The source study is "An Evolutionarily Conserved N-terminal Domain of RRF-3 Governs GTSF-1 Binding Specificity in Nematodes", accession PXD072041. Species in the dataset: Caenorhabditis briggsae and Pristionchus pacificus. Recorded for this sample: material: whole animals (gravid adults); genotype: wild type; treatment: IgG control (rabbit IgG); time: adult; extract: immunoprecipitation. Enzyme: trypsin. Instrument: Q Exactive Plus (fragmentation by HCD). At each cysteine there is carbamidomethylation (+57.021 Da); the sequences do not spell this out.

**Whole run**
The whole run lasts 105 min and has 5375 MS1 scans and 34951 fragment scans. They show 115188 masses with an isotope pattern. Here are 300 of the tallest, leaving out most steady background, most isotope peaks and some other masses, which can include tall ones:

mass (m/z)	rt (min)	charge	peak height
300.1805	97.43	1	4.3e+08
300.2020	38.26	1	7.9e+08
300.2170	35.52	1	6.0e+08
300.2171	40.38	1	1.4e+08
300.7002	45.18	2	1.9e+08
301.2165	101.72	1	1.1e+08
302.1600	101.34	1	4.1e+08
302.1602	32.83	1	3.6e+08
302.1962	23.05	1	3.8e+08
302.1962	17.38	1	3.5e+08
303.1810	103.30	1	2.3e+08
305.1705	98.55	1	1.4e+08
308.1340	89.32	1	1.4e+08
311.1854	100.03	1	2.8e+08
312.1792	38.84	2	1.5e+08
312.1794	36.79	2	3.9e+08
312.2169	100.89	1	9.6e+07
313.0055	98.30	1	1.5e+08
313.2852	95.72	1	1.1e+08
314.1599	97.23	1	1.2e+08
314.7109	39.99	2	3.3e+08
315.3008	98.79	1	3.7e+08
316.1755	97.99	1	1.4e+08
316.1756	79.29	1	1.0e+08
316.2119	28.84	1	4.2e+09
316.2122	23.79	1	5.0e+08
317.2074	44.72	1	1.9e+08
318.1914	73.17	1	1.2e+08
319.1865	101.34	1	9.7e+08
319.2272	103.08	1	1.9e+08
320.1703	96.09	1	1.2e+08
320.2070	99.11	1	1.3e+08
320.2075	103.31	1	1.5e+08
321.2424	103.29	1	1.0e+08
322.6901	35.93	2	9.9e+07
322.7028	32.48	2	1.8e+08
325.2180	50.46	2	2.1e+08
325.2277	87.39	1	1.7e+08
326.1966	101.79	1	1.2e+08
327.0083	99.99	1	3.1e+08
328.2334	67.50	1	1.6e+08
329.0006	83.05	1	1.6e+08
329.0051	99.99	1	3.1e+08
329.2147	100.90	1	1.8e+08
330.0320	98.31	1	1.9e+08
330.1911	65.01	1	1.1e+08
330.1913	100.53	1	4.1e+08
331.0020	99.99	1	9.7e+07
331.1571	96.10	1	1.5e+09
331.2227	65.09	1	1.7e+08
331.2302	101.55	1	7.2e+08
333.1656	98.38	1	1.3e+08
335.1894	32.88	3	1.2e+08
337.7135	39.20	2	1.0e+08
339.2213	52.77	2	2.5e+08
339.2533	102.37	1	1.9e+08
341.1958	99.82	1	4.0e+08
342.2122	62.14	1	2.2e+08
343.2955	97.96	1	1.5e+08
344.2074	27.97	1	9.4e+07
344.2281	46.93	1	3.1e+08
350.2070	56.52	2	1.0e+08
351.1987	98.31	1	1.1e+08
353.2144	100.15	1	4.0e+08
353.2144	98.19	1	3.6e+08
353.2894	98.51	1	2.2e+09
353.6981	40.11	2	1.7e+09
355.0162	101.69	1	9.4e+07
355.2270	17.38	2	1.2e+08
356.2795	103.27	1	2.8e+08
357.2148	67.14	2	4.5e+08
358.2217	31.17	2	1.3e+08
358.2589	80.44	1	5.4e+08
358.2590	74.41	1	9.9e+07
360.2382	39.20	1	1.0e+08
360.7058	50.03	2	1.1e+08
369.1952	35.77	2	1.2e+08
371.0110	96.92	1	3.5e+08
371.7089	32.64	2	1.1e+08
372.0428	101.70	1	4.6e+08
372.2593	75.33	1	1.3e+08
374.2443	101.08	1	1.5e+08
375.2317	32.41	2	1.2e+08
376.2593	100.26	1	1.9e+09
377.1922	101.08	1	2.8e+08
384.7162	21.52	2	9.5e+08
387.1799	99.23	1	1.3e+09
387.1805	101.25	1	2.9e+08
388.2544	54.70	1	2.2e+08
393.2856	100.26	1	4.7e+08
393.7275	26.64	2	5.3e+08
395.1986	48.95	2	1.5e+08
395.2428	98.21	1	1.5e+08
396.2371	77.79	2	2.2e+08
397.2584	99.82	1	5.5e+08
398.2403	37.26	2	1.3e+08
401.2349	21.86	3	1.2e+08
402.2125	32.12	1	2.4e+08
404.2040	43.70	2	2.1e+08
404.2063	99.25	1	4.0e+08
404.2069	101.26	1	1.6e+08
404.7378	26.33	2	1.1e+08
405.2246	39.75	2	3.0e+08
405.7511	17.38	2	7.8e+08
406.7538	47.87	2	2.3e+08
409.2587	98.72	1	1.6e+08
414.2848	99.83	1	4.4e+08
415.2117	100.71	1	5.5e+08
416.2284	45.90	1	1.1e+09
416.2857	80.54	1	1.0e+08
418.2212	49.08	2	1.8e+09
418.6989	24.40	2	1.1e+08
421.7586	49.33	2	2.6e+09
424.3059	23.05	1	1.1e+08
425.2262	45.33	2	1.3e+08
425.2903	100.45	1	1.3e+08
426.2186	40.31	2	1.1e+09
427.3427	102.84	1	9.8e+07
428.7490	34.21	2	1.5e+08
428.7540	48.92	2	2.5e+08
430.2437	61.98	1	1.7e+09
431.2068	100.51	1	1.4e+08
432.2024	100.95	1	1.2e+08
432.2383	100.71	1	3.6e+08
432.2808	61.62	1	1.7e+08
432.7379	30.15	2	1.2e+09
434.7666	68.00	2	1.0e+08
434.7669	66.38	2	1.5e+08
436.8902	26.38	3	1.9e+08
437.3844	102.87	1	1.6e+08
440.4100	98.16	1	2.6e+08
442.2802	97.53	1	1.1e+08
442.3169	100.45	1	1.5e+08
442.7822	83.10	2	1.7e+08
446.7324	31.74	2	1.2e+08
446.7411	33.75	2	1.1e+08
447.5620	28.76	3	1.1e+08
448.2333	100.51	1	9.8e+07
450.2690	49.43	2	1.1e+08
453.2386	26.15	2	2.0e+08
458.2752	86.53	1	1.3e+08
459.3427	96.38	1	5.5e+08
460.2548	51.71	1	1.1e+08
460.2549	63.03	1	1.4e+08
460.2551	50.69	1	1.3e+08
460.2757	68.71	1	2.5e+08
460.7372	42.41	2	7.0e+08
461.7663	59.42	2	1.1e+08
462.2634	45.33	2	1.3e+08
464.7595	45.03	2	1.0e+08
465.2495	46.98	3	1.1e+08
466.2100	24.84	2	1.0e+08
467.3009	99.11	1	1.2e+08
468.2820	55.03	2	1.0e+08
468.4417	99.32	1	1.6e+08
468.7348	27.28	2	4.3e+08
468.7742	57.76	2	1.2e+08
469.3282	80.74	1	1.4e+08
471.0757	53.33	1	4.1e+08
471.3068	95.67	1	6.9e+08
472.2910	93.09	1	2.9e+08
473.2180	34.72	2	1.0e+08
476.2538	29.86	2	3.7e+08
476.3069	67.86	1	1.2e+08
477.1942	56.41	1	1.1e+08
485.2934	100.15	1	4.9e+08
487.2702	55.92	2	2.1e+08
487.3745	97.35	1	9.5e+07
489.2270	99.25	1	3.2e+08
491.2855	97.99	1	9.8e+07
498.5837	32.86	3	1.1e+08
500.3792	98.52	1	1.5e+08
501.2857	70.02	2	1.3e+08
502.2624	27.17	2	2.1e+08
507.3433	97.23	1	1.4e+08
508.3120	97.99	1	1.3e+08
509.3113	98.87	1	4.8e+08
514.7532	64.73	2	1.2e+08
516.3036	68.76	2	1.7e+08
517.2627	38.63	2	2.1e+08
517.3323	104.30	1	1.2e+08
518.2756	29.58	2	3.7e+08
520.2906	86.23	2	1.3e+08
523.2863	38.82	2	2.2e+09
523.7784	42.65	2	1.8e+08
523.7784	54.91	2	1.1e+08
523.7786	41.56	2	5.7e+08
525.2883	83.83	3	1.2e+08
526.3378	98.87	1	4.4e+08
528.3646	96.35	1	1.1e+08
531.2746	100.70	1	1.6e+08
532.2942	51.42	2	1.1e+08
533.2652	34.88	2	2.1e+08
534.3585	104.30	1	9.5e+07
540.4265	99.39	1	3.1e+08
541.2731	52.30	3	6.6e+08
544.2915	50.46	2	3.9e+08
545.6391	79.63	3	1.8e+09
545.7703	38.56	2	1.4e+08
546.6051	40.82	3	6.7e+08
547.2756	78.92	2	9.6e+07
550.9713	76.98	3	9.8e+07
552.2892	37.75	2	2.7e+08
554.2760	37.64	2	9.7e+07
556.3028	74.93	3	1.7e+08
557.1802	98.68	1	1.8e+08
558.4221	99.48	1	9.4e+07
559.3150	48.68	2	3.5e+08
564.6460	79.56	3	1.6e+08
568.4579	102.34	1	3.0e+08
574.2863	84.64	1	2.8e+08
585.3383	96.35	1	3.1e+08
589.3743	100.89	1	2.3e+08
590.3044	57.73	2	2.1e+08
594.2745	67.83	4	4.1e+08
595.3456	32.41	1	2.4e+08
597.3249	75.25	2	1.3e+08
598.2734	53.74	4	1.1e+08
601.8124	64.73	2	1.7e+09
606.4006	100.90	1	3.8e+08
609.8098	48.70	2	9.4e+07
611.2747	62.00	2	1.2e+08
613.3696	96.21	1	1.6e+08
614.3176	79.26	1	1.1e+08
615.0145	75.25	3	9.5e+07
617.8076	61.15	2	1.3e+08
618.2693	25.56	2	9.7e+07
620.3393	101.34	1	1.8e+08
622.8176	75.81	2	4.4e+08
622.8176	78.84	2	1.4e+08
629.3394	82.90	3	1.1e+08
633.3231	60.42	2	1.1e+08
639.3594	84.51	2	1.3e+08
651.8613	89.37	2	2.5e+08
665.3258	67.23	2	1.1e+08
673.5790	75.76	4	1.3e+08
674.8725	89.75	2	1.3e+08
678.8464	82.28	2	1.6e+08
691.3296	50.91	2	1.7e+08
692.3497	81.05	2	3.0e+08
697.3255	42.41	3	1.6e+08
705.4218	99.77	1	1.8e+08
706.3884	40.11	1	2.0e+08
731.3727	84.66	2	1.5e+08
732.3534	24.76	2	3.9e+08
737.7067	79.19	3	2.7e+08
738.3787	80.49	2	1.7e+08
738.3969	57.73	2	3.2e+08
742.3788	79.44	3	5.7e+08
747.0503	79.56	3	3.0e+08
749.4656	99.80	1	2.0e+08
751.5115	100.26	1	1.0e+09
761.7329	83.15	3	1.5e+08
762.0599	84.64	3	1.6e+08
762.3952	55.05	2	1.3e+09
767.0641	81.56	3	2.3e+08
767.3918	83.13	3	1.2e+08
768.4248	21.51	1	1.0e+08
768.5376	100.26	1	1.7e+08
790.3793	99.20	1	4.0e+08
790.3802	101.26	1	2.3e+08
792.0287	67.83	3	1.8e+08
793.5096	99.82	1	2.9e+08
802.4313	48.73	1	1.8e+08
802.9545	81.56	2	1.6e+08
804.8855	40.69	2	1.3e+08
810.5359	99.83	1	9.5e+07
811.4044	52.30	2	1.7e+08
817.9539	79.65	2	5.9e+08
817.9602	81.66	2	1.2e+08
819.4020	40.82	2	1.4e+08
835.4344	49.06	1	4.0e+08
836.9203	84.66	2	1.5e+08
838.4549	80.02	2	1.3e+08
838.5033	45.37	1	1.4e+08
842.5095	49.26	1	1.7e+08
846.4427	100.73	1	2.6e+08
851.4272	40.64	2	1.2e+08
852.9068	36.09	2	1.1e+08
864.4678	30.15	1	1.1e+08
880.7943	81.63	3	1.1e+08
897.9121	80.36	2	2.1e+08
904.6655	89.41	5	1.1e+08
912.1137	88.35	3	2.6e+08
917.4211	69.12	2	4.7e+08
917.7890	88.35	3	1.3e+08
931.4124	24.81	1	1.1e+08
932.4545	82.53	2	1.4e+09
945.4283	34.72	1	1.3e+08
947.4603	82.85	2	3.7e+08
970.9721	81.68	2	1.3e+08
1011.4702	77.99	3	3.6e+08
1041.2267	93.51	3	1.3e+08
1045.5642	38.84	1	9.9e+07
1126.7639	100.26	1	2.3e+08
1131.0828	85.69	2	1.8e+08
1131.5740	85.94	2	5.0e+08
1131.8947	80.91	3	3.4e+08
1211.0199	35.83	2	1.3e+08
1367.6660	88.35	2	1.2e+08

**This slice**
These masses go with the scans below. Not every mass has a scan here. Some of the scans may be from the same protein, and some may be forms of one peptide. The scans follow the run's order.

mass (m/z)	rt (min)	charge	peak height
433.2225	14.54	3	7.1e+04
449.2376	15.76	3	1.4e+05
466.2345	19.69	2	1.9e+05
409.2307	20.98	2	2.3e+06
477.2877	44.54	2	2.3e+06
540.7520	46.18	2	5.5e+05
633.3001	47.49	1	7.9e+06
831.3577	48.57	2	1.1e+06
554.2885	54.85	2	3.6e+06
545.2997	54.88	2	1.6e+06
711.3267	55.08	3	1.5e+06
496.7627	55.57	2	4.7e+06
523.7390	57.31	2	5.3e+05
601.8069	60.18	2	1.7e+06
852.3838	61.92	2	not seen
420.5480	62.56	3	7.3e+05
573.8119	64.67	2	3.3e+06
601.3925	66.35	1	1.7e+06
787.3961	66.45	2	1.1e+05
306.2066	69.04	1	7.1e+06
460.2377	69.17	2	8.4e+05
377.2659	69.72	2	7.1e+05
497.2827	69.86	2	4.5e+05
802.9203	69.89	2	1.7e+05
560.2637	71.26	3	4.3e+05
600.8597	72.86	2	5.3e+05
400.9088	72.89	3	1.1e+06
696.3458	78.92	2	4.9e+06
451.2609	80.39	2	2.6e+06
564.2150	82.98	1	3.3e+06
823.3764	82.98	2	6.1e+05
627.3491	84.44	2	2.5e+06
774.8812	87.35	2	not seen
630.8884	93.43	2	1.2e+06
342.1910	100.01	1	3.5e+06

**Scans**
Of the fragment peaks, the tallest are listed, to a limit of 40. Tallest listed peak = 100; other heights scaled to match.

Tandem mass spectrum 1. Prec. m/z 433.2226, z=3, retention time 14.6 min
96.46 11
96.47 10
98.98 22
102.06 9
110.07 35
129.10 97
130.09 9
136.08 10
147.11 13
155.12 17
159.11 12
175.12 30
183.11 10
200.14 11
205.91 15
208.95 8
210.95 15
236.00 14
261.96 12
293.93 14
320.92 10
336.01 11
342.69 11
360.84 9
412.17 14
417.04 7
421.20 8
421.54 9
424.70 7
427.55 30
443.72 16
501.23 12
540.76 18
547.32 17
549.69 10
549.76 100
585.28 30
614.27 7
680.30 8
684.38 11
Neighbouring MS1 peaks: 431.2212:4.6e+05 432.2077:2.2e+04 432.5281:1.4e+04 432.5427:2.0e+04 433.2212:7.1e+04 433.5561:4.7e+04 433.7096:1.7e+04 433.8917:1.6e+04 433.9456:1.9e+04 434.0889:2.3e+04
Identified fragments: [(110.07, "immonium H"), (175.12, "y1"), (183.11, "b2-NH3"), (200.14, "b2"), (342.69, "y6++"), (427.55, "precursor-NH3+++"), (443.72, "y8++"), (501.23, "y9++"), (540.76, "y10-H2O++"), (547.32, "y5"), (549.76, "y10++"), (585.28, "y11++"), (614.27, "b6"), (684.38, "y6")]
Assignment: KAPDSDHSTAIR (0.98)
Protein: Phospholipid-transporting ATPase (WBGene00094937, A0A8R1U6I3, Pristionchus pacificus)

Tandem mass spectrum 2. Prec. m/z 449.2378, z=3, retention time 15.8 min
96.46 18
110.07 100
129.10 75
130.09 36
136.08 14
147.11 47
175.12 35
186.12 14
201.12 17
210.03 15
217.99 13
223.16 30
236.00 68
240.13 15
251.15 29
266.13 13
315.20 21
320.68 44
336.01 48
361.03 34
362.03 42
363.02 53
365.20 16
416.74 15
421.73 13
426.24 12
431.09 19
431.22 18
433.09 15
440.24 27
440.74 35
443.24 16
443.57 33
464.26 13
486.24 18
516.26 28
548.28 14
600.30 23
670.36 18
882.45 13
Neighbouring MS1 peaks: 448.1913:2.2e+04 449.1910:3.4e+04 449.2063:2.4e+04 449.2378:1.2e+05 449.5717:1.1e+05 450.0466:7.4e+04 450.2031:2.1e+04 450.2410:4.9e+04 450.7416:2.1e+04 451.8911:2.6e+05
Identified fragments: [(110.07, "immonium H"), (129.10, "y1-H2O"), (130.09, "y1-NH3"), (147.11, "y1"), (201.12, "y2-NH3"), (223.16, "a2"), (251.15, "b2"), (315.20, "y3"), (365.20, "b3"), (426.24, "y4-NH3"), (443.24, "precursor-H2O+++"), (443.57, "precursor-NH3+++"), (464.26, "b4"), (516.26, "b9++"), (548.28, "y10++"), (600.30, "b11++"), (882.45, "y8")]
Assignment: HINVNSTHQPAK (0.90)
Protein: Phospholipid-transporting ATPase (WBGene00094937, A0A8R1U6I3, Pristionchus pacificus)

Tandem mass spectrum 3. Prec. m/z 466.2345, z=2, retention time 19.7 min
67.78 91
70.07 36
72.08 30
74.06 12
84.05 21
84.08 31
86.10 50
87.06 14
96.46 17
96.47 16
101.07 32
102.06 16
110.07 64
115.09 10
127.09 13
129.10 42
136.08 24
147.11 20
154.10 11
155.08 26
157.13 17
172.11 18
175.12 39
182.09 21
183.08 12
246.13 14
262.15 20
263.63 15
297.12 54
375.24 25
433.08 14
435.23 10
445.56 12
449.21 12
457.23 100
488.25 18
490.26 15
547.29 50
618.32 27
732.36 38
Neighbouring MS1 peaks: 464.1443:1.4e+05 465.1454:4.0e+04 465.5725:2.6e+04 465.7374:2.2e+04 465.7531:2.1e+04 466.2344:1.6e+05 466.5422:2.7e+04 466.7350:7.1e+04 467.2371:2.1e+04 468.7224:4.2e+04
Identified fragments: [(84.05, "immonium Q-NH3"), (86.10, "immonium L/I"), (87.06, "immonium N"), (101.07, "a1"), (172.11, "a2"), (175.12, "y1"), (182.09, "b2-H2O"), (183.08, "b2-NH3"), (262.15, "y2"), (297.12, "b3-NH3"), (375.24, "y3"), (457.23, "precursor-H2O++"), (490.26, "y4"), (547.29, "y5"), (618.32, "y6"), (732.36, "y7")]
Assignment: QANAGDLSR (0.99)
Protein: Polypeptide N-acetylgalactosaminyltransferase (WBGene00101275, A0A454XLW3, Pristionchus pacificus)

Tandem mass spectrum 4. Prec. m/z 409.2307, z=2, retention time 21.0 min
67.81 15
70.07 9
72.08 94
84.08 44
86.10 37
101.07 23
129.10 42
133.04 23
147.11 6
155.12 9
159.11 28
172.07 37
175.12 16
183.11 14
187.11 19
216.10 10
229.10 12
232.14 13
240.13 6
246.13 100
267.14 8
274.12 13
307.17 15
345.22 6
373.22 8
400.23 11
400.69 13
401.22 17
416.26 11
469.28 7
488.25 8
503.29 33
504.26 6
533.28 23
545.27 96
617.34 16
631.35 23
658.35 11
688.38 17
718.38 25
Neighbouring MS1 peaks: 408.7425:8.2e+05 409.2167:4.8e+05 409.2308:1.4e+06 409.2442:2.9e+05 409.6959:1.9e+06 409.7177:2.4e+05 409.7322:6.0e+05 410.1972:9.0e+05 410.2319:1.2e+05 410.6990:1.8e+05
Identified fragments: [(72.08, "immonium V"), (86.10, "immonium L/I"), (101.07, "immonium Q"), (159.11, "a2"), (175.12, "y1"), (187.11, "b2"), (232.14, "y2"), (307.17, "y6-H2O++"), (345.22, "y3"), (400.23, "precursor-H2O++"), (416.26, "y4"), (503.29, "y5"), (631.35, "y6"), (718.38, "y7")]
Assignment: VSQSAIGR (0.99)
Protein: Major facilitator superfamily (MFS) profile domain-containing protein (WBGene00304987, A0A8R1V380, Pristionchus pacificus)

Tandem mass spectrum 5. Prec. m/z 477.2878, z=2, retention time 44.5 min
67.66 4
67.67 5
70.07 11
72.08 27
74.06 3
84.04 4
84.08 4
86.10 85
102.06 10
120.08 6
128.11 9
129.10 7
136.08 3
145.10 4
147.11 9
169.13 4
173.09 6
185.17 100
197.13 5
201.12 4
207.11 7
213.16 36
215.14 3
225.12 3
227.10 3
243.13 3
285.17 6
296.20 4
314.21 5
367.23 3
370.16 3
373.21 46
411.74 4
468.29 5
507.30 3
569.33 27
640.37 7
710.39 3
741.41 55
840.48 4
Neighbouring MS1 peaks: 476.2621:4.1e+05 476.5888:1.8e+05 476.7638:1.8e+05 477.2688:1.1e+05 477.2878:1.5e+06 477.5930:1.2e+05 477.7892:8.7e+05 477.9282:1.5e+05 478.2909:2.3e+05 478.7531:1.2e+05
Identified fragments: [(70.07, "immonium P"), (72.08, "immonium V"), (74.06, "immonium T"), (84.04, "immonium E-H2O"), (84.08, "immonium K-NH3"), (86.10, "immonium L/I"), (102.06, "immonium E"), (129.10, "y1-H2O"), (145.10, "internal TA-CO"), (147.11, "y1"), (169.13, "internal PV-CO"), (173.09, "internal TA"), (185.17, "a2"), (197.13, "internal PV"), (201.12, "internal VT"), (213.16, "b2"), (227.10, "internal PE"), (285.17, "y5++"), (296.20, "b3-H2O"), (314.21, "b3"), (367.23, "b4-H2O"), (373.21, "y3"), (411.74, "y8-H2O++"), (468.29, "precursor-H2O++"), (569.33, "y5"), (640.37, "y6"), (741.41, "y7"), (840.48, "y8")]
Assignment: LVTAPVPEK (0.99)
Protein: eIF-4F 25 kDa subunit (WBGene00205570, A0A2A6B5E0, Pristionchus pacificus)

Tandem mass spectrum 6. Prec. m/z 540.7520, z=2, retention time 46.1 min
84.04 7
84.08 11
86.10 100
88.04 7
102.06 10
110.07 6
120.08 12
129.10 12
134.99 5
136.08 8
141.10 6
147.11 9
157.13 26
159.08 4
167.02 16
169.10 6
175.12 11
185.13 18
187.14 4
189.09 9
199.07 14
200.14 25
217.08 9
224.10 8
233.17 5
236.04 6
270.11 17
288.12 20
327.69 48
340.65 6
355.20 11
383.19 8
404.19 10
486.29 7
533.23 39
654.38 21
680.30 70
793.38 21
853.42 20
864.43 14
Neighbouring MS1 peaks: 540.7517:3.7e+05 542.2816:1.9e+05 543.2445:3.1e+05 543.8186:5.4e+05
Identified fragments: [(84.04, "immonium E-H2O"), (86.10, "immonium L/I"), (88.04, "immonium D"), (102.06, "a1"), (120.08, "immonium F"), (157.13, "internal AL-CO"), (159.08, "internal SA"), (175.12, "y1"), (185.13, "internal AL"), (189.09, "a2"), (199.07, "b2-H2O"), (217.08, "b2"), (270.11, "b3-H2O"), (288.12, "b3"), (340.65, "y5++"), (383.19, "b4-H2O"), (404.19, "y3"), (533.23, "y4"), (680.30, "y5"), (793.38, "y6"), (864.43, "y7")]
Assignment: ESALFENDR (0.99)
Protein: Cytochrome P450 (WBGene00095336, A0A2A6C384, Pristionchus pacificus)

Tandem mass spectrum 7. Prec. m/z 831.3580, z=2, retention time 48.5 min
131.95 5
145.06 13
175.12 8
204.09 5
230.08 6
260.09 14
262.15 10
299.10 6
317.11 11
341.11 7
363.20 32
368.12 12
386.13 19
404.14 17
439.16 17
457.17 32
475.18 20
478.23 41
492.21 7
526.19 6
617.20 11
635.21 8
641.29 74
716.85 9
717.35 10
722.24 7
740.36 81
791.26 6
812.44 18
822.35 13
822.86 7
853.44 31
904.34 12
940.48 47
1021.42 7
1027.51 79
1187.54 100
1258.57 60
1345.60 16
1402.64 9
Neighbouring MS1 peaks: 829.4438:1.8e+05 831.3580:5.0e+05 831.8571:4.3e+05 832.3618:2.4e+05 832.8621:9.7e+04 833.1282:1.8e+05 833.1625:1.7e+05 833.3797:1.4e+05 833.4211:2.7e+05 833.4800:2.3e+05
Identified fragments: [(145.06, "b2"), (175.12, "y1"), (230.08, "internal GDG"), (260.09, "b3"), (262.15, "y2"), (299.10, "b4-H2O"), (317.11, "b4"), (363.20, "y3"), (386.13, "b5-H2O"), (404.14, "b5"), (457.17, "b6-H2O"), (475.18, "b6"), (478.23, "y4"), (617.20, "b7-H2O"), (635.21, "b7"), (641.29, "y5"), (722.24, "b8"), (740.36, "y6"), (791.26, "b9-H2O"), (822.35, "precursor-H2O++"), (853.44, "y7"), (904.34, "b10-H2O"), (940.48, "y8"), (1021.42, "b11"), (1027.51, "y9"), (1187.54, "y10"), (1258.57, "y11"), (1345.60, "y12"), (1402.64, "y13")]
Assignment: SGDGSACSSIVYDTSR (0.99)
Protein: Major facilitator superfamily (MFS) profile domain-containing protein (WBGene00304987, A0A8R1V380, Pristionchus pacificus)

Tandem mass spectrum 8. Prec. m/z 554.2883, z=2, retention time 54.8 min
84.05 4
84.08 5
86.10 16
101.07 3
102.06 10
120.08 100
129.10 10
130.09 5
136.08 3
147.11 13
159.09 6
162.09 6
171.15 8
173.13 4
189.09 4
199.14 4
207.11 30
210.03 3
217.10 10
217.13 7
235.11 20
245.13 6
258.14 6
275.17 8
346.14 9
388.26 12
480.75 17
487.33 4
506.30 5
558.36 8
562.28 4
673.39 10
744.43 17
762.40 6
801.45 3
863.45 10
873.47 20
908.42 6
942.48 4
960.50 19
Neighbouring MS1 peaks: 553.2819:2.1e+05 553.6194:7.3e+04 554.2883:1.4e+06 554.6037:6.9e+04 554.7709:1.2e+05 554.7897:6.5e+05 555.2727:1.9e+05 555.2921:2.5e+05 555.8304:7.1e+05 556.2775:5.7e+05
Identified fragments: [(84.05, "immonium E-H2O"), (84.08, "immonium K-NH3"), (86.10, "immonium L/I"), (101.07, "immonium Q"), (102.06, "immonium E"), (120.08, "immonium F"), (129.10, "y1-H2O"), (130.09, "y1-NH3"), (147.11, "y1"), (207.11, "a2"), (217.10, "b2-H2O"), (235.11, "b2"), (258.14, "y2-NH3"), (275.17, "y2"), (346.14, "b3-H2O"), (388.26, "y3"), (480.75, "y9++"), (487.33, "y4"), (558.36, "y5"), (673.39, "y6"), (744.43, "y7"), (873.47, "y8"), (942.48, "y9-H2O"), (960.50, "y9")]
Assignment: FSEADAVLQK (0.99)
Protein: Major facilitator superfamily (MFS) profile domain-containing protein (WBGene00304987, A0A8R1V380, Pristionchus pacificus)

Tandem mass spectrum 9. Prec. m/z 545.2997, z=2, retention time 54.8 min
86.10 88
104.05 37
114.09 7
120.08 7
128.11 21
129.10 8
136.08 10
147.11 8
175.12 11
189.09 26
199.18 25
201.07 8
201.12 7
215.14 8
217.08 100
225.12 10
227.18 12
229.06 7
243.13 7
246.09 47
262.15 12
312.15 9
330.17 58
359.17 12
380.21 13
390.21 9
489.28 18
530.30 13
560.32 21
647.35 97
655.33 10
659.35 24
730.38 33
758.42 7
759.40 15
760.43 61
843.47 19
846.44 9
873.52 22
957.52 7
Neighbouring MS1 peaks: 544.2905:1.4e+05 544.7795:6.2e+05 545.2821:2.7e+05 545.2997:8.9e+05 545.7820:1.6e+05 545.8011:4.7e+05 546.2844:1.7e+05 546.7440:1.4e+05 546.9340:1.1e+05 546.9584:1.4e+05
Identified fragments: [(86.10, "immonium L/I"), (175.12, "y1"), (189.09, "a2"), (199.18, "internal II-CO"), (201.12, "internal IS"), (215.14, "internal EI-CO"), (217.08, "b2"), (225.12, "internal EI-H2O"), (227.18, "internal II"), (243.13, "internal EI"), (312.15, "b3-H2O"), (330.17, "b3"), (390.21, "y3"), (489.28, "y4"), (560.32, "y5"), (647.35, "y6"), (760.43, "y7"), (873.52, "y8")]
Assignment: SEIISAVTNR (0.99)
Protein: Cytochrome P450 (WBGene00095336, A0A2A6C384, Pristionchus pacificus)

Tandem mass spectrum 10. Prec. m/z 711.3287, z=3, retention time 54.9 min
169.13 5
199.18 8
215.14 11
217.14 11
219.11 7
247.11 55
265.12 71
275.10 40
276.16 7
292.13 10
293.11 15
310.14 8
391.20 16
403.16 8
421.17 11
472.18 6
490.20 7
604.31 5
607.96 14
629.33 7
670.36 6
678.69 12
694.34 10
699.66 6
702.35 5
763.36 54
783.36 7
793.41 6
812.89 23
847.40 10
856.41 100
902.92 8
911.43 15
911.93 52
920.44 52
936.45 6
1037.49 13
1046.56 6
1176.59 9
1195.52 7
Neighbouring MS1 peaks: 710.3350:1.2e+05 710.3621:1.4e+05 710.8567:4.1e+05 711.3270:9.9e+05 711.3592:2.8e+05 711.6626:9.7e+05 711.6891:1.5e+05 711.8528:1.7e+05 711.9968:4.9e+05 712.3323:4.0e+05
Identified fragments: [(265.12, "a2"), (275.10, "b2-H2O"), (276.16, "y2"), (292.13, "internal YQ"), (293.11, "b2"), (391.20, "y7-H2O++"), (403.16, "b3-H2O"), (421.17, "b3"), (490.20, "b4-H2O"), (670.36, "y6"), (763.36, "y13++"), (812.89, "y14++"), (847.40, "y15-H2O++"), (856.41, "y15++"), (911.43, "y16-H2O++"), (911.93, "y16-NH3++"), (920.44, "y16++"), (936.45, "y8"), (1037.49, "y9")]
Assignment: (+42.01)-SYQSVTCQVTHEGHTVEK (0.35)

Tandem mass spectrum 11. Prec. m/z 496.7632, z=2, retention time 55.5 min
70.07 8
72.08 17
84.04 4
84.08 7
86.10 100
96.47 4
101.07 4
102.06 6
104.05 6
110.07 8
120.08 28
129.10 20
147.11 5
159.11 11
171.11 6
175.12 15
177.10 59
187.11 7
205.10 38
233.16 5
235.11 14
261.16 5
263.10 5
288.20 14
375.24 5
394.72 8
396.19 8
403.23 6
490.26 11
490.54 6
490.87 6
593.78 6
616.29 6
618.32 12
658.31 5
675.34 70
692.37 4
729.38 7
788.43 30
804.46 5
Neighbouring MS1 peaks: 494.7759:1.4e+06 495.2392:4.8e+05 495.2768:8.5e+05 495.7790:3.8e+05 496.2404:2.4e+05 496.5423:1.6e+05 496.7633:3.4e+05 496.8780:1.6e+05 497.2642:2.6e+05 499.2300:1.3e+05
Identified fragments: [(72.08, "immonium V"), (84.04, "immonium Q-NH3"), (86.10, "immonium L/I"), (101.07, "immonium Q"), (120.08, "immonium F"), (171.11, "internal LG"), (175.12, "y1"), (177.10, "a2"), (205.10, "b2"), (233.16, "internal FL-CO"), (261.16, "internal FL"), (375.24, "y3"), (394.72, "y7++"), (490.26, "y4"), (618.32, "y5"), (658.31, "y6-NH3"), (675.34, "y6"), (788.43, "y7")]
Assignment: GFLGQDTVR (0.99)
Protein: Peptidase A1 domain-containing protein (WBGene00280325, A0A8R1YXQ7, Pristionchus pacificus)

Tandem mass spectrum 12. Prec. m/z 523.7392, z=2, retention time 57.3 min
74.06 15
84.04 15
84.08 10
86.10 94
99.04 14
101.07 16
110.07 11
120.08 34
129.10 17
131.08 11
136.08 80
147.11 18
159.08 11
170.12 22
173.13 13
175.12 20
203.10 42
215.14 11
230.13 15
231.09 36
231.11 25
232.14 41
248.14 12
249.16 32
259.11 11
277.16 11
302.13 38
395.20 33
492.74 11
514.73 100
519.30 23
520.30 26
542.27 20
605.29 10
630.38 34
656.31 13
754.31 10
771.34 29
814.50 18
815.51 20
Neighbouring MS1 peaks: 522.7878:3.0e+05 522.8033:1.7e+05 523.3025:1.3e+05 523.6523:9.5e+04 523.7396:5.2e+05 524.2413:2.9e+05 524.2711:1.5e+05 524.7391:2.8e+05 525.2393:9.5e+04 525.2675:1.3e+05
Identified fragments: [(84.04, "immonium Q-NH3"), (101.07, "a1"), (120.08, "immonium F"), (136.08, "immonium Y"), (175.12, "y1"), (232.14, "y2"), (248.14, "a2"), (259.11, "b2-NH3"), (395.20, "y3"), (514.73, "precursor-H2O++"), (542.27, "y4"), (656.31, "y5"), (754.31, "y6-NH3"), (771.34, "y6")]
Assignment: QFDNFYGR (0.99)
Protein: Cytochrome P450 (WBGene00095336, A0A2A6C384, Pristionchus pacificus)

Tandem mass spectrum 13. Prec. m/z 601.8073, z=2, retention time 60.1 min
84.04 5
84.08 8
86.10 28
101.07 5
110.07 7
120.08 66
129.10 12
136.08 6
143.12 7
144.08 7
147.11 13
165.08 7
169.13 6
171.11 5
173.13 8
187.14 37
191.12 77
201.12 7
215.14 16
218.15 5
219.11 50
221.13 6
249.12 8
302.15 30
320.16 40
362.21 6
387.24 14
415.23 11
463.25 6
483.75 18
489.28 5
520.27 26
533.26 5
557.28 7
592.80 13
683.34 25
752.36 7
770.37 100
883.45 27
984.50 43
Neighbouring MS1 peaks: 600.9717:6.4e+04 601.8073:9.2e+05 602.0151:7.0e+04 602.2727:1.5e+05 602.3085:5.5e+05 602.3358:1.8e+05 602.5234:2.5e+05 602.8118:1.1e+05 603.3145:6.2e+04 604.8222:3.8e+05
Identified fragments: [(84.08, "immonium K-NH3"), (86.10, "immonium L/I"), (120.08, "immonium F"), (129.10, "y1-H2O"), (136.08, "immonium Y"), (147.11, "y1"), (187.14, "internal TI-CO"), (191.12, "a2"), (201.12, "y2-NH3"), (215.14, "internal TI"), (218.15, "y2"), (219.11, "b2"), (221.13, "internal FT-CO"), (249.12, "internal FT"), (302.15, "b3-H2O"), (320.16, "b3"), (362.21, "y4"), (415.23, "b4-H2O"), (463.25, "y5"), (483.75, "y10-H2O++"), (520.27, "b5"), (557.28, "y11-H2O++"), (592.80, "precursor-H2O++"), (683.34, "b6"), (752.36, "y8-H2O"), (770.37, "y8"), (883.45, "y9"), (984.50, "y10")]
Assignment: AFTISYGTGSAK (0.99)
Protein: Peptidase A1 domain-containing protein (WBGene00280325, A0A8R1YXQ7, Pristionchus pacificus)

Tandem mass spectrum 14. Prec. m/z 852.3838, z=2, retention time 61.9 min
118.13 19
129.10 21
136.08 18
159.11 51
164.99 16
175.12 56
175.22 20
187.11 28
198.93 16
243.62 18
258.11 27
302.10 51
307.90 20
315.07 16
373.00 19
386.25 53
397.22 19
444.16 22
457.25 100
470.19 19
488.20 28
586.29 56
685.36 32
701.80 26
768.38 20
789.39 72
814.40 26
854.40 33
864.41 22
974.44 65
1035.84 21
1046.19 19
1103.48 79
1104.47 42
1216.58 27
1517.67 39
Identified fragments: [(159.11, "a2"), (175.12, "y1"), (187.11, "b2"), (302.10, "internal DGE"), (457.25, "y4"), (470.19, "b5-H2O"), (488.20, "b5"), (586.29, "y5"), (685.36, "y6"), (814.40, "y7"), (974.44, "y8"), (1103.48, "y9"), (1216.58, "y10"), (1517.67, "y13")]
Assignment: SVDGEIECEVEPNAR (0.99)
Protein: Cation-transporting ATPase (WBGene00116673, A0A2A6CKL6, Pristionchus pacificus)

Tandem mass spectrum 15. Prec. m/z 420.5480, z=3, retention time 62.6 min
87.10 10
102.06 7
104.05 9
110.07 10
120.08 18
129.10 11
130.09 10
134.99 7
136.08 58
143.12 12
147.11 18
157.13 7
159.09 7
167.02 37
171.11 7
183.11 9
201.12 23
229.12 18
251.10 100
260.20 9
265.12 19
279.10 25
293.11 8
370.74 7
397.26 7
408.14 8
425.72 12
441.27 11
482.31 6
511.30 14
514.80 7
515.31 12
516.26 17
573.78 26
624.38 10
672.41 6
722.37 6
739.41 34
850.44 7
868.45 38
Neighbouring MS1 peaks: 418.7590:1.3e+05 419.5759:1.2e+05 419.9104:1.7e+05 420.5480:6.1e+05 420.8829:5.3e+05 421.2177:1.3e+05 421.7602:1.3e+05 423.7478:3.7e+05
Identified fragments: [(102.06, "immonium E"), (110.07, "immonium H"), (129.10, "y1-H2O"), (130.09, "y1-NH3"), (136.08, "immonium Y"), (147.11, "y1"), (201.12, "a2"), (229.12, "b2"), (251.10, "internal DY-CO"), (260.20, "y2"), (265.12, "internal YE-CO"), (279.10, "internal DY"), (293.11, "internal YE"), (397.26, "y3"), (408.14, "internal DYE"), (425.72, "y7-H2O++"), (511.30, "y4"), (516.26, "y8++"), (573.78, "y9++"), (624.38, "y5"), (739.41, "y6"), (850.44, "y7-H2O"), (868.45, "y7")]
Assignment: IDYEDLNHLK (0.99)
Protein: Cytochrome P450 (WBGene00095336, A0A2A6C384, Pristionchus pacificus)

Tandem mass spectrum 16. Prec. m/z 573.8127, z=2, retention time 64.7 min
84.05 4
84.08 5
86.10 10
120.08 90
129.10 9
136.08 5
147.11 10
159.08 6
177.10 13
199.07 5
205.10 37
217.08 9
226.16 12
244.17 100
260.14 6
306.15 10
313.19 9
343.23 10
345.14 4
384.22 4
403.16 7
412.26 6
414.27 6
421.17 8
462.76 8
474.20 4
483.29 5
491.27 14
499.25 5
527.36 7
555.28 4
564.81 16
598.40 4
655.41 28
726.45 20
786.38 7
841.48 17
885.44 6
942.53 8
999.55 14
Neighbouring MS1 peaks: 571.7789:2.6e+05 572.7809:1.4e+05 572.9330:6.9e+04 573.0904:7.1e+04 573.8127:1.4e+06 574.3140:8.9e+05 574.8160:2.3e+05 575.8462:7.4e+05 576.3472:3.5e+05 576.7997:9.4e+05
Identified fragments: [(84.08, "immonium K-NH3"), (86.10, "immonium L/I"), (120.08, "immonium F"), (129.10, "y1-H2O"), (147.11, "y1"), (159.08, "internal GT"), (177.10, "a2"), (199.07, "internal TD-H2O"), (205.10, "b2"), (217.08, "internal TD"), (226.16, "y2-H2O"), (244.17, "y2"), (306.15, "b3"), (313.19, "internal AGAL"), (343.23, "y3"), (345.14, "internal GTDA"), (403.16, "b4-H2O"), (414.27, "y4"), (421.17, "b4"), (462.76, "y10-H2O++"), (474.20, "b5-H2O"), (491.27, "y11-H2O++"), (527.36, "y5"), (564.81, "precursor-H2O++"), (655.41, "y7"), (726.45, "y8"), (786.38, "b9-H2O"), (841.48, "y9"), (885.44, "b10-H2O"), (942.53, "y10"), (999.55, "y11")]
Assignment: FGTDAGALAVPK (0.99)
Protein: Peptidase A1 domain-containing protein (WBGene00280325, A0A8R1YXQ7, Pristionchus pacificus)

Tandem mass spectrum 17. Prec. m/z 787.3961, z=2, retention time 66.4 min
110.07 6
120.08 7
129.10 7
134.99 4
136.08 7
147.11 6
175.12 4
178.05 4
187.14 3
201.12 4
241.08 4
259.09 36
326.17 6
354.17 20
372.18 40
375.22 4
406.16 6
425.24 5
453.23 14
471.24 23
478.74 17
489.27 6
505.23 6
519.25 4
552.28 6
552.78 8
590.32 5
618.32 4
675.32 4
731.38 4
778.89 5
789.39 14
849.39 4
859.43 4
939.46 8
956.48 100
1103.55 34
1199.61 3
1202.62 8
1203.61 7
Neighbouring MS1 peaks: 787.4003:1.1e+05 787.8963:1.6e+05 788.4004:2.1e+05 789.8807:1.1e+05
Identified fragments: [(120.08, "immonium F"), (129.10, "y1-H2O"), (147.11, "y1"), (241.08, "b2-H2O"), (259.09, "b2"), (354.17, "b3-H2O"), (372.18, "b3"), (453.23, "b4-H2O"), (471.24, "b4"), (478.74, "y10++"), (489.27, "y4"), (552.28, "y11++"), (590.32, "a5"), (618.32, "b5"), (731.38, "y7"), (778.89, "precursor-NH3++"), (859.43, "y9"), (939.46, "b10-H2O"), (956.48, "y10"), (1103.55, "y11"), (1202.62, "y12")]
Assignment: EEIVFPAGGGQVENK (0.99)
Protein: Polypeptide N-acetylgalactosaminyltransferase (WBGene00101275, A0A454XLW3, Pristionchus pacificus)

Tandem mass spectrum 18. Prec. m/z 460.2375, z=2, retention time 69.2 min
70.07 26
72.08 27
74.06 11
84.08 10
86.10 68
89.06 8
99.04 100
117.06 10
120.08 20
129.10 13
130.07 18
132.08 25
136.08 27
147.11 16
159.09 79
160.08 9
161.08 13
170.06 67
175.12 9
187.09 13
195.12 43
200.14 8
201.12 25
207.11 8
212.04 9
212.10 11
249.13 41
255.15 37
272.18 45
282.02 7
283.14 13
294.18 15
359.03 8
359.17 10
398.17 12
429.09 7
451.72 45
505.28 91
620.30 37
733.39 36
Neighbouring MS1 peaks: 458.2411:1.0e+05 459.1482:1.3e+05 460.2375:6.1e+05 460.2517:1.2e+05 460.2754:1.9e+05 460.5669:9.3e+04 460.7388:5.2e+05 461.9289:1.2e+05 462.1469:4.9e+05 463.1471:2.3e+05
Identified fragments: [(70.07, "immonium P"), (84.08, "immonium K-NH3"), (86.10, "immonium L/I"), (120.08, "immonium F"), (129.10, "y1-H2O"), (147.11, "y1"), (159.09, "immonium W"), (212.10, "internal PN"), (272.18, "a2"), (294.18, "y2"), (359.17, "internal PNF"), (451.72, "precursor-NH3++"), (505.28, "y4"), (620.30, "y5"), (733.39, "y6")]
Assignment: WLDPNFK (0.99)
Protein: Cytochrome P450 (WBGene00095336, A0A2A6C384, Pristionchus pacificus)

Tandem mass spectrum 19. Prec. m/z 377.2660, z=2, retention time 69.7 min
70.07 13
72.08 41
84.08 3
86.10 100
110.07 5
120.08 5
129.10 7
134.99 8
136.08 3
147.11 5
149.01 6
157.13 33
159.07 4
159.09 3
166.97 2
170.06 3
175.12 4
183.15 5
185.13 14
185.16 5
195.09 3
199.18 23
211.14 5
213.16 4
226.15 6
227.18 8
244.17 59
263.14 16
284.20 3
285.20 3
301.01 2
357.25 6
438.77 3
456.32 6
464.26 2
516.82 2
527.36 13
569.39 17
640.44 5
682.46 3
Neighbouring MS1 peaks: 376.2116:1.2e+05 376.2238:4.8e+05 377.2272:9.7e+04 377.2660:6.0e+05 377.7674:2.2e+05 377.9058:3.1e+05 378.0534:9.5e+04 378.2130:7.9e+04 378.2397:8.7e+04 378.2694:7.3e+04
Identified fragments: [(70.07, "immonium P"), (72.08, "immonium V"), (84.08, "immonium K-NH3"), (86.10, "immonium L/I"), (129.10, "y1-H2O"), (147.11, "y1"), (157.13, "a2"), (185.13, "b2"), (185.16, "internal IV-CO"), (199.18, "internal LI-CO"), (213.16, "internal IV"), (226.15, "y2-H2O"), (227.18, "internal LI"), (244.17, "y2"), (456.32, "y4"), (640.44, "y6")]
Assignment: LALIVPK (0.40) / ILGIIPK (0.35)
Another sequence also explains some of the peaks.

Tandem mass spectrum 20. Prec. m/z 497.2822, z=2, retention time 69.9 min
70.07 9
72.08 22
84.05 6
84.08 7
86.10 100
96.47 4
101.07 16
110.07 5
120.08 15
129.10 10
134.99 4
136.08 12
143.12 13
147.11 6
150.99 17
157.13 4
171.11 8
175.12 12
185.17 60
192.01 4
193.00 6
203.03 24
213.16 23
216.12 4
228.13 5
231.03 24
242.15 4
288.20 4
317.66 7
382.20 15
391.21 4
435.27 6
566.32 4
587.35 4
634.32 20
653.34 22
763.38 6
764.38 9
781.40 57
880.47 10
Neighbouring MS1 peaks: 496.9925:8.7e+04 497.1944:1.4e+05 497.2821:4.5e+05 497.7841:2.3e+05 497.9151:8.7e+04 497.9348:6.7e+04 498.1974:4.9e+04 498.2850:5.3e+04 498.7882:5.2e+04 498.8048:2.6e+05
Identified fragments: [(72.08, "immonium V"), (84.05, "immonium Q-NH3"), (86.10, "immonium L/I"), (101.07, "immonium Q"), (120.08, "immonium F"), (175.12, "y1"), (185.17, "a2"), (213.16, "b2"), (228.13, "internal VQ"), (288.20, "y2"), (382.20, "y6-H2O++"), (391.21, "y6++"), (435.27, "y3"), (566.32, "y4"), (653.34, "y5"), (764.38, "y6-NH3"), (781.40, "y6"), (880.47, "y7")]
Assignment: IVQSMFLR (0.99)
Protein: Cytochrome P450 (WBGene00095336, A0A2A6C384, Pristionchus pacificus)

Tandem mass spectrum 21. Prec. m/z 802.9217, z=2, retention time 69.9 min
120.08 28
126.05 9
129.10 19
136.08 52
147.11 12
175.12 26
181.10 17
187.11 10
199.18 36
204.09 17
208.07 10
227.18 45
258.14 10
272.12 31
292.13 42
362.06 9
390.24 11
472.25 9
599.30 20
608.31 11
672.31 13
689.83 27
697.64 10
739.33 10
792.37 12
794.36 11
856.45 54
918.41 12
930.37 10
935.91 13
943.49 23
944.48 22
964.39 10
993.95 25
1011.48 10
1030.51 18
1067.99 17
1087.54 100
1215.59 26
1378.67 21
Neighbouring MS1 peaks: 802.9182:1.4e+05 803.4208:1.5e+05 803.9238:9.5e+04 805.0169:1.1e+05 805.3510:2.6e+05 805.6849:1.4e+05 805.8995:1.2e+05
Identified fragments: [(136.08, "immonium Y"), (175.12, "y1"), (199.18, "a2"), (227.18, "b2"), (272.12, "internal SSP"), (292.13, "internal YQ"), (390.24, "b3"), (472.25, "y9++"), (599.30, "y12-H2O++"), (608.31, "y12++"), (689.83, "y13++"), (856.45, "y8"), (943.49, "y9"), (1030.51, "y10"), (1087.54, "y11"), (1215.59, "y12"), (1378.67, "y13")]
Assignment: LLYQGSSPDEGALVR (0.90)
Protein: Phospholipid-transporting ATPase (WBGene00094937, A0A8R1U6I3, Pristionchus pacificus)

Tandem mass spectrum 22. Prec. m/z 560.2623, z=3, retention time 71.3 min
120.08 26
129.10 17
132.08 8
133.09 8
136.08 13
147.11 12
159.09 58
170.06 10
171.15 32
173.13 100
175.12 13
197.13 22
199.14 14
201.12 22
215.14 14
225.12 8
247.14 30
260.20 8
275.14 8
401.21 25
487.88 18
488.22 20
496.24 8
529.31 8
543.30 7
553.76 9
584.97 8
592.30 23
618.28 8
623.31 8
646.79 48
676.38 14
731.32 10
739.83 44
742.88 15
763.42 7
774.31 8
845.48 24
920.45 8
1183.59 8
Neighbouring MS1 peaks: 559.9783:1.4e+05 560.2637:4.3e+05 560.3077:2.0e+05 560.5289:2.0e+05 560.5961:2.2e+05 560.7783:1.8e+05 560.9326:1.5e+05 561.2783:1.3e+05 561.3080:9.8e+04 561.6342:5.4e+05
Identified fragments: [(120.08, "immonium F"), (159.09, "immonium W"), (173.13, "a2"), (175.12, "y1"), (201.12, "b2"), (401.21, "y3"), (496.24, "y8++"), (529.31, "y4"), (553.76, "y9++"), (618.28, "y10++"), (646.79, "y11++"), (676.38, "y5"), (731.32, "y12-NH3++"), (739.83, "y12++"), (920.45, "y7")]
Assignment: SIWGEDADEFKPER (0.99)
Protein: Cytochrome P450 (WBGene00095336, A0A2A6C384, Pristionchus pacificus)

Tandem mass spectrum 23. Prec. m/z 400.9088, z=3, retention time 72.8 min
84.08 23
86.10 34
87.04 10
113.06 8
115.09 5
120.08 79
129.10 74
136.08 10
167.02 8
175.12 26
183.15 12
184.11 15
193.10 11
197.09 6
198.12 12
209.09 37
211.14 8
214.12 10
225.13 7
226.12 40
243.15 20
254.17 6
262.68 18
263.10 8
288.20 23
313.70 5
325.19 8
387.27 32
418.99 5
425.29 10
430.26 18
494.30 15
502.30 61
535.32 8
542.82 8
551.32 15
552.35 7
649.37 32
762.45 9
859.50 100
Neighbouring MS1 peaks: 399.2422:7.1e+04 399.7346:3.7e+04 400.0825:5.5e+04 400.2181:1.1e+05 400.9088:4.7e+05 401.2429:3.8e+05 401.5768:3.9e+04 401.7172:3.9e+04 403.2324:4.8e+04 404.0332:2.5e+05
Identified fragments: [(84.08, "immonium K-NH3"), (86.10, "immonium L/I"), (120.08, "immonium F"), (175.12, "y1"), (183.15, "internal PI-CO"), (197.09, "b2-NH3"), (211.14, "internal PI"), (214.12, "b2"), (243.15, "internal NK"), (263.10, "internal FD"), (288.20, "y2"), (325.19, "y5++"), (387.27, "y3"), (430.26, "y7++"), (494.30, "y8++"), (502.30, "y4"), (535.32, "b5-NH3"), (542.82, "y9-NH3++"), (551.32, "y9++"), (552.35, "b5"), (649.37, "y5"), (762.45, "y6"), (859.50, "y7")]
Assignment: VNKPIFDVLR (0.99)
Protein: eIF-4F 25 kDa subunit (WBGene00205570, A0A2A6B5E0, Pristionchus pacificus)

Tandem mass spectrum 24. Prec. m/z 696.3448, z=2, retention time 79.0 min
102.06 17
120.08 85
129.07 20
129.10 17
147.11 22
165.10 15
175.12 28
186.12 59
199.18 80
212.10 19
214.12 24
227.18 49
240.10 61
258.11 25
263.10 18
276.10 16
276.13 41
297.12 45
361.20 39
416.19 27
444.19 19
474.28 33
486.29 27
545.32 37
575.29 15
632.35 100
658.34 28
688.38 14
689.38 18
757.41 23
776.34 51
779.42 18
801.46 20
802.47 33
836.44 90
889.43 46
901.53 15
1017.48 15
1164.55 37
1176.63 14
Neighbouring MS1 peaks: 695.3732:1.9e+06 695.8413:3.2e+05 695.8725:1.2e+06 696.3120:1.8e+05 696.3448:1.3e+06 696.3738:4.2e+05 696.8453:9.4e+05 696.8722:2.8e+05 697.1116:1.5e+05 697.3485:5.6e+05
Identified fragments: [(102.06, "immonium E"), (120.08, "immonium F"), (129.10, "y1-H2O"), (147.11, "y1"), (263.10, "b2"), (486.29, "y4"), (658.34, "y6"), (757.41, "y7")]
Assignment: FDEELVGDPLEK isolated at M+1 (0.85)
Protein: Cation-transporting ATPase (WBGene00116673, A0A2A6CKL6, Pristionchus pacificus)

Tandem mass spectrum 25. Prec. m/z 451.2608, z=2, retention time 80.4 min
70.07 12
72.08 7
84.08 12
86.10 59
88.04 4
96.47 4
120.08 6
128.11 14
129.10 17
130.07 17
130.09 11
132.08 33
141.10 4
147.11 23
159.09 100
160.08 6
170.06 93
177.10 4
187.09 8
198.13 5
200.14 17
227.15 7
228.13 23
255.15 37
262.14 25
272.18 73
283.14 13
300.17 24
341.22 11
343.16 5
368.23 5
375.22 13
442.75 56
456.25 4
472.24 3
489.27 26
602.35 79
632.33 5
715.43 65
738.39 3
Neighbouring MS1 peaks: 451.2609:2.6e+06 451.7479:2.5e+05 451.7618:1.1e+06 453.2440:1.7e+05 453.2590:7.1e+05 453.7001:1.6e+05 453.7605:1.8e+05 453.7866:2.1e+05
Identified fragments: [(84.08, "immonium K-NH3"), (86.10, "immonium L/I"), (88.04, "immonium D"), (129.10, "y1-H2O"), (130.09, "y1-NH3"), (147.11, "y1"), (159.09, "immonium W"), (228.13, "internal IN"), (262.14, "y2"), (272.18, "a2"), (300.17, "b2"), (341.22, "internal LIN"), (343.16, "internal NID"), (375.22, "y3"), (442.75, "precursor-NH3++"), (456.25, "internal INID"), (472.24, "y4-NH3"), (489.27, "y4"), (602.35, "y5"), (715.43, "y6"), (738.39, "b6-NH3")]
Assignment: WLINIDK (0.99)
Protein: eIF-4F 25 kDa subunit (WBGene00205570, A0A2A6B5E0, Pristionchus pacificus)

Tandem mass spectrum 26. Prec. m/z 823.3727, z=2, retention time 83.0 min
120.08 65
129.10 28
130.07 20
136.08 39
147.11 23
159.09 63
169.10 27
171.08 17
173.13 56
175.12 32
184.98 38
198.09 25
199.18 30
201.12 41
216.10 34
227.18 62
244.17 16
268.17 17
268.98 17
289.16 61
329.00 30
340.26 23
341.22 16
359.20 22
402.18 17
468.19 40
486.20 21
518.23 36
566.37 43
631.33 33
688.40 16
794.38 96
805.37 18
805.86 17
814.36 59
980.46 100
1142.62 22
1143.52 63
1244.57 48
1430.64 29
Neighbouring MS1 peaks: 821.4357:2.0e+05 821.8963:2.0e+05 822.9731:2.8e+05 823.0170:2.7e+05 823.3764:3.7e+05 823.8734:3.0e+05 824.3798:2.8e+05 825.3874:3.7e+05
Identified fragments: [(136.08, "immonium Y"), (159.09, "immonium W"), (175.12, "y1"), (198.09, "b2-H2O"), (216.10, "b2"), (289.16, "y2"), (402.18, "b3"), (486.20, "b4-NH3"), (518.23, "y4"), (794.38, "y6"), (980.46, "y7"), (1143.52, "y8"), (1244.57, "y9"), (1430.64, "y10")]
Assignment: QSWTYWYLNDNR (0.99)
Protein: eIF-4F 25 kDa subunit (WBGene00205570, A0A2A6B5E0, Pristionchus pacificus)

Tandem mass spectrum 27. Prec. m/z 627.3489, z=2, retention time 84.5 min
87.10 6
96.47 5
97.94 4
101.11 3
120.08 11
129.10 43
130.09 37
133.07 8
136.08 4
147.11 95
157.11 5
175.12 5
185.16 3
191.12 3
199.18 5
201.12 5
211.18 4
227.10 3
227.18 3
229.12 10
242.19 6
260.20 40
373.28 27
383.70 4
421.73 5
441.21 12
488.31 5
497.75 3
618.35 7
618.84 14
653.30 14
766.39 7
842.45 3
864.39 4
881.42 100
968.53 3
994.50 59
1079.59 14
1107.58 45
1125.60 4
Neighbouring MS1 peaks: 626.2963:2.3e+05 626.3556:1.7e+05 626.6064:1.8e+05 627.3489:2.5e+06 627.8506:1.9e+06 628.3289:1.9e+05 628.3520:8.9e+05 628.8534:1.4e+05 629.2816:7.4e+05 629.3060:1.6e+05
Identified fragments: [(101.11, "immonium K"), (120.08, "immonium F"), (129.10, "y1-H2O"), (130.09, "y1-NH3"), (136.08, "immonium Y"), (147.11, "y1"), (199.18, "internal LL-CO"), (201.12, "internal LD-CO"), (227.18, "internal LL"), (229.12, "internal LD"), (242.19, "y2-H2O"), (260.20, "y2"), (373.28, "y3"), (383.70, "b6++"), (441.21, "b7++"), (488.31, "y4"), (497.75, "b8++"), (618.35, "precursor-H2O++"), (618.84, "precursor-NH3++"), (653.30, "b5"), (766.39, "b6"), (864.39, "b7-NH3"), (881.42, "b7"), (994.50, "b8"), (1079.59, "a9"), (1107.58, "b9")]
Assignment: REYGFLDLLK (0.99)
Protein: Major facilitator superfamily (MFS) profile domain-containing protein (WBGene00304987, A0A8R1V380, Pristionchus pacificus)

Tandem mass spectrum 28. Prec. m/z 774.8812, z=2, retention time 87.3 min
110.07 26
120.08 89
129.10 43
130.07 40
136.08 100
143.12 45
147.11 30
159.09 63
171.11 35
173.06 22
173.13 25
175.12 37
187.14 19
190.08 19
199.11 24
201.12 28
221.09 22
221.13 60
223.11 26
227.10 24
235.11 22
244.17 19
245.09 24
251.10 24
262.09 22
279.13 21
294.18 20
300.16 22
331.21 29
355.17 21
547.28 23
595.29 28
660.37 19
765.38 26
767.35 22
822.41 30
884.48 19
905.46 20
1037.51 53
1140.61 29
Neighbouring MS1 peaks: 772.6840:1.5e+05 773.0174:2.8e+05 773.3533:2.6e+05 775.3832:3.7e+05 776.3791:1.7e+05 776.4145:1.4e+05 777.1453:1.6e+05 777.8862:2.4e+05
Identified fragments: [(120.08, "immonium F"), (129.10, "y1-H2O"), (147.11, "y1"), (262.09, "b2"), (294.18, "y2"), (884.48, "y8"), (1140.61, "y11")]
Assignment: CTFGQATSIAAFFK (0.80)
Protein: Peptidase A1 domain-containing protein (WBGene00280325, A0A8R1YXQ7, Pristionchus pacificus), if the peptide is right

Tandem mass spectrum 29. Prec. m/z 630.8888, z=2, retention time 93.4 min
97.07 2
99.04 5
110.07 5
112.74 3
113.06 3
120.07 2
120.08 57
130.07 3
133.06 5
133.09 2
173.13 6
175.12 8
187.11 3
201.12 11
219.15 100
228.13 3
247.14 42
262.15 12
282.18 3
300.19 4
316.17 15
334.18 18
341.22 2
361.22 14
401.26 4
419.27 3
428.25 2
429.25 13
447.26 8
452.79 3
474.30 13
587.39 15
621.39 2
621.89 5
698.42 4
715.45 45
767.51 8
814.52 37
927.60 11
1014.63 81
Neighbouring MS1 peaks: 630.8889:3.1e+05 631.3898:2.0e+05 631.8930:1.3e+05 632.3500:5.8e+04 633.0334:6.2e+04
Identified fragments: [(120.08, "immonium F"), (173.13, "internal SL-CO"), (175.12, "y1"), (187.11, "internal VS"), (201.12, "internal SL"), (219.15, "a2"), (228.13, "internal VQ"), (247.14, "b2"), (262.15, "y2"), (282.18, "internal VSL-H2O"), (300.19, "internal VSL"), (316.17, "b3-H2O"), (334.18, "b3"), (341.22, "internal LVQ"), (361.22, "y3"), (419.27, "a4"), (428.25, "internal SLVQ"), (429.25, "b4-H2O"), (447.26, "b4"), (474.30, "y4"), (587.39, "y5"), (698.42, "y6-NH3"), (715.45, "y6"), (814.52, "y7"), (927.60, "y8"), (1014.63, "y9")]
Assignment: FVSLVQLLVSR (0.99)
Protein: Major facilitator superfamily (MFS) profile domain-containing protein (WBGene00304987, A0A8R1V380, Pristionchus pacificus)

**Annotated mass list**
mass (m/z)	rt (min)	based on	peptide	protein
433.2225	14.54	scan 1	KAPDSDHSTAIR	Phospholipid-transporting ATPase (A0A8R1U6I3)
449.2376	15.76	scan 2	HINVNSTHQPAK	Phospholipid-transporting ATPase (A0A8R1U6I3)
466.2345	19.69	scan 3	QANAGDLSR	Polypeptide N-acetylgalactosaminyltransferase (A0A454XLW3)
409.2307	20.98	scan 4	VSQSAIGR	Major facilitator superfamily (MFS) profile domain-containing protein (A0A8R1V380)
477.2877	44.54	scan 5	LVTAPVPEK	eIF-4F 25 kDa subunit (A0A2A6B5E0)
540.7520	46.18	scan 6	ESALFENDR	Cytochrome P450 (A0A2A6C384)
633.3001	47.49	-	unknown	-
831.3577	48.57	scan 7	SGDGSACSSIVYDTSR	Major facilitator superfamily (MFS) profile domain-containing protein (A0A8R1V380)
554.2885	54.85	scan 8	FSEADAVLQK	Major facilitator superfamily (MFS) profile domain-containing protein (A0A8R1V380)
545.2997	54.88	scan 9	SEIISAVTNR	Cytochrome P450 (A0A2A6C384)
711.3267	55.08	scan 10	(+42.01)-SYQSVTCQVTHEGHTVEK (only a guess)	-
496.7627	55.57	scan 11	GFLGQDTVR	Peptidase A1 domain-containing protein (A0A8R1YXQ7)
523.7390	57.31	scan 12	QFDNFYGR	Cytochrome P450 (A0A2A6C384)
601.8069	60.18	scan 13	AFTISYGTGSAK	Peptidase A1 domain-containing protein (A0A8R1YXQ7)
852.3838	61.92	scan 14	SVDGEIECEVEPNAR	Cation-transporting ATPase (A0A2A6CKL6)
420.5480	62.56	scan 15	IDYEDLNHLK	Cytochrome P450 (A0A2A6C384)
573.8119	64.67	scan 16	FGTDAGALAVPK	Peptidase A1 domain-containing protein (A0A8R1YXQ7)
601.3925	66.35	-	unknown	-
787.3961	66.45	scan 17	EEIVFPAGGGQVENK	Polypeptide N-acetylgalactosaminyltransferase (A0A454XLW3)
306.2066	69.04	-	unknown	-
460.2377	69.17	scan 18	WLDPNFK	Cytochrome P450 (A0A2A6C384)
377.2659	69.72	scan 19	LALIVPK (only a guess)	-
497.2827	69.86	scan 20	IVQSMFLR	Cytochrome P450 (A0A2A6C384)
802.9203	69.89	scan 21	LLYQGSSPDEGALVR	Phospholipid-transporting ATPase (A0A8R1U6I3)
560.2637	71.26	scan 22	SIWGEDADEFKPER	Cytochrome P450 (A0A2A6C384)
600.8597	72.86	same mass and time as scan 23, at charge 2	VNKPIFDVLR	eIF-4F 25 kDa subunit (A0A2A6B5E0)
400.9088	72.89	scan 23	VNKPIFDVLR	eIF-4F 25 kDa subunit (A0A2A6B5E0)
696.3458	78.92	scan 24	FDEELVGDPLEK isolated at M+1	Cation-transporting ATPase (A0A2A6CKL6)
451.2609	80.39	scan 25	WLINIDK	eIF-4F 25 kDa subunit (A0A2A6B5E0)
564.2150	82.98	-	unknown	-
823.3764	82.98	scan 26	QSWTYWYLNDNR	eIF-4F 25 kDa subunit (A0A2A6B5E0)
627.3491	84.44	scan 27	REYGFLDLLK	Major facilitator superfamily (MFS) profile domain-containing protein (A0A8R1V380)
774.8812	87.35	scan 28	CTFGQATSIAAFFK (uncertain)	Peptidase A1 domain-containing protein (A0A8R1YXQ7), if the peptide is right
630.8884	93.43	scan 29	FVSLVQLLVSR	Major facilitator superfamily (MFS) profile domain-containing protein (A0A8R1V380)
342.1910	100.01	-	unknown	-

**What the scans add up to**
- Scans 1, 2 and 21: 3 peptides of Phospholipid-transporting ATPase (WBGene00094937, A0A8R1U6I3, Pristionchus pacificus). These scans cover residues 11-22, 424-435 and 456-470 of its 1145 residues.
- Scans 3 and 17: 2 peptides of Polypeptide N-acetylgalactosaminyltransferase (WBGene00101275, A0A454XLW3, Pristionchus pacificus). These scans cover residues 50-64 and 465-473 of its 659 residues.
- Scans 4, 7, 8, 27 and 29: 5 peptides of Major facilitator superfamily (MFS) profile domain-containing protein (WBGene00304987, A0A8R1V380, Pristionchus pacificus). These scans cover residues 125-148, 306-315, 351-360 and 451-461 of its 575 residues.
- Scans 5, 23, 25 and 26: 4 peptides of eIF-4F 25 kDa subunit (WBGene00205570, A0A2A6B5E0, Pristionchus pacificus). These scans cover residues 32-43, 104-110 and 178-196 of its 230 residues.
- Scans 6, 9, 12, 15, 18, 20 and 22: 7 peptides of Cytochrome P450 (WBGene00095336, A0A2A6C384, Pristionchus pacificus). These scans cover residues 93-100, 192-200, 203-210, 250-259, 361-370 and 438-458 of its 527 residues.
- Scans 11, 13 and 16: 3 peptides of Peptidase A1 domain-containing protein (WBGene00280325, A0A8R1YXQ7, Pristionchus pacificus). These scans cover residues 488-520 of its 736 residues. Scan 28 may belong here too.
- Scans 14 and 24: 2 peptides of Cation-transporting ATPase (WBGene00116673, A0A2A6CKL6, Pristionchus pacificus). These scans cover residues 926-937 and 1134-1148 of its 1559 residues.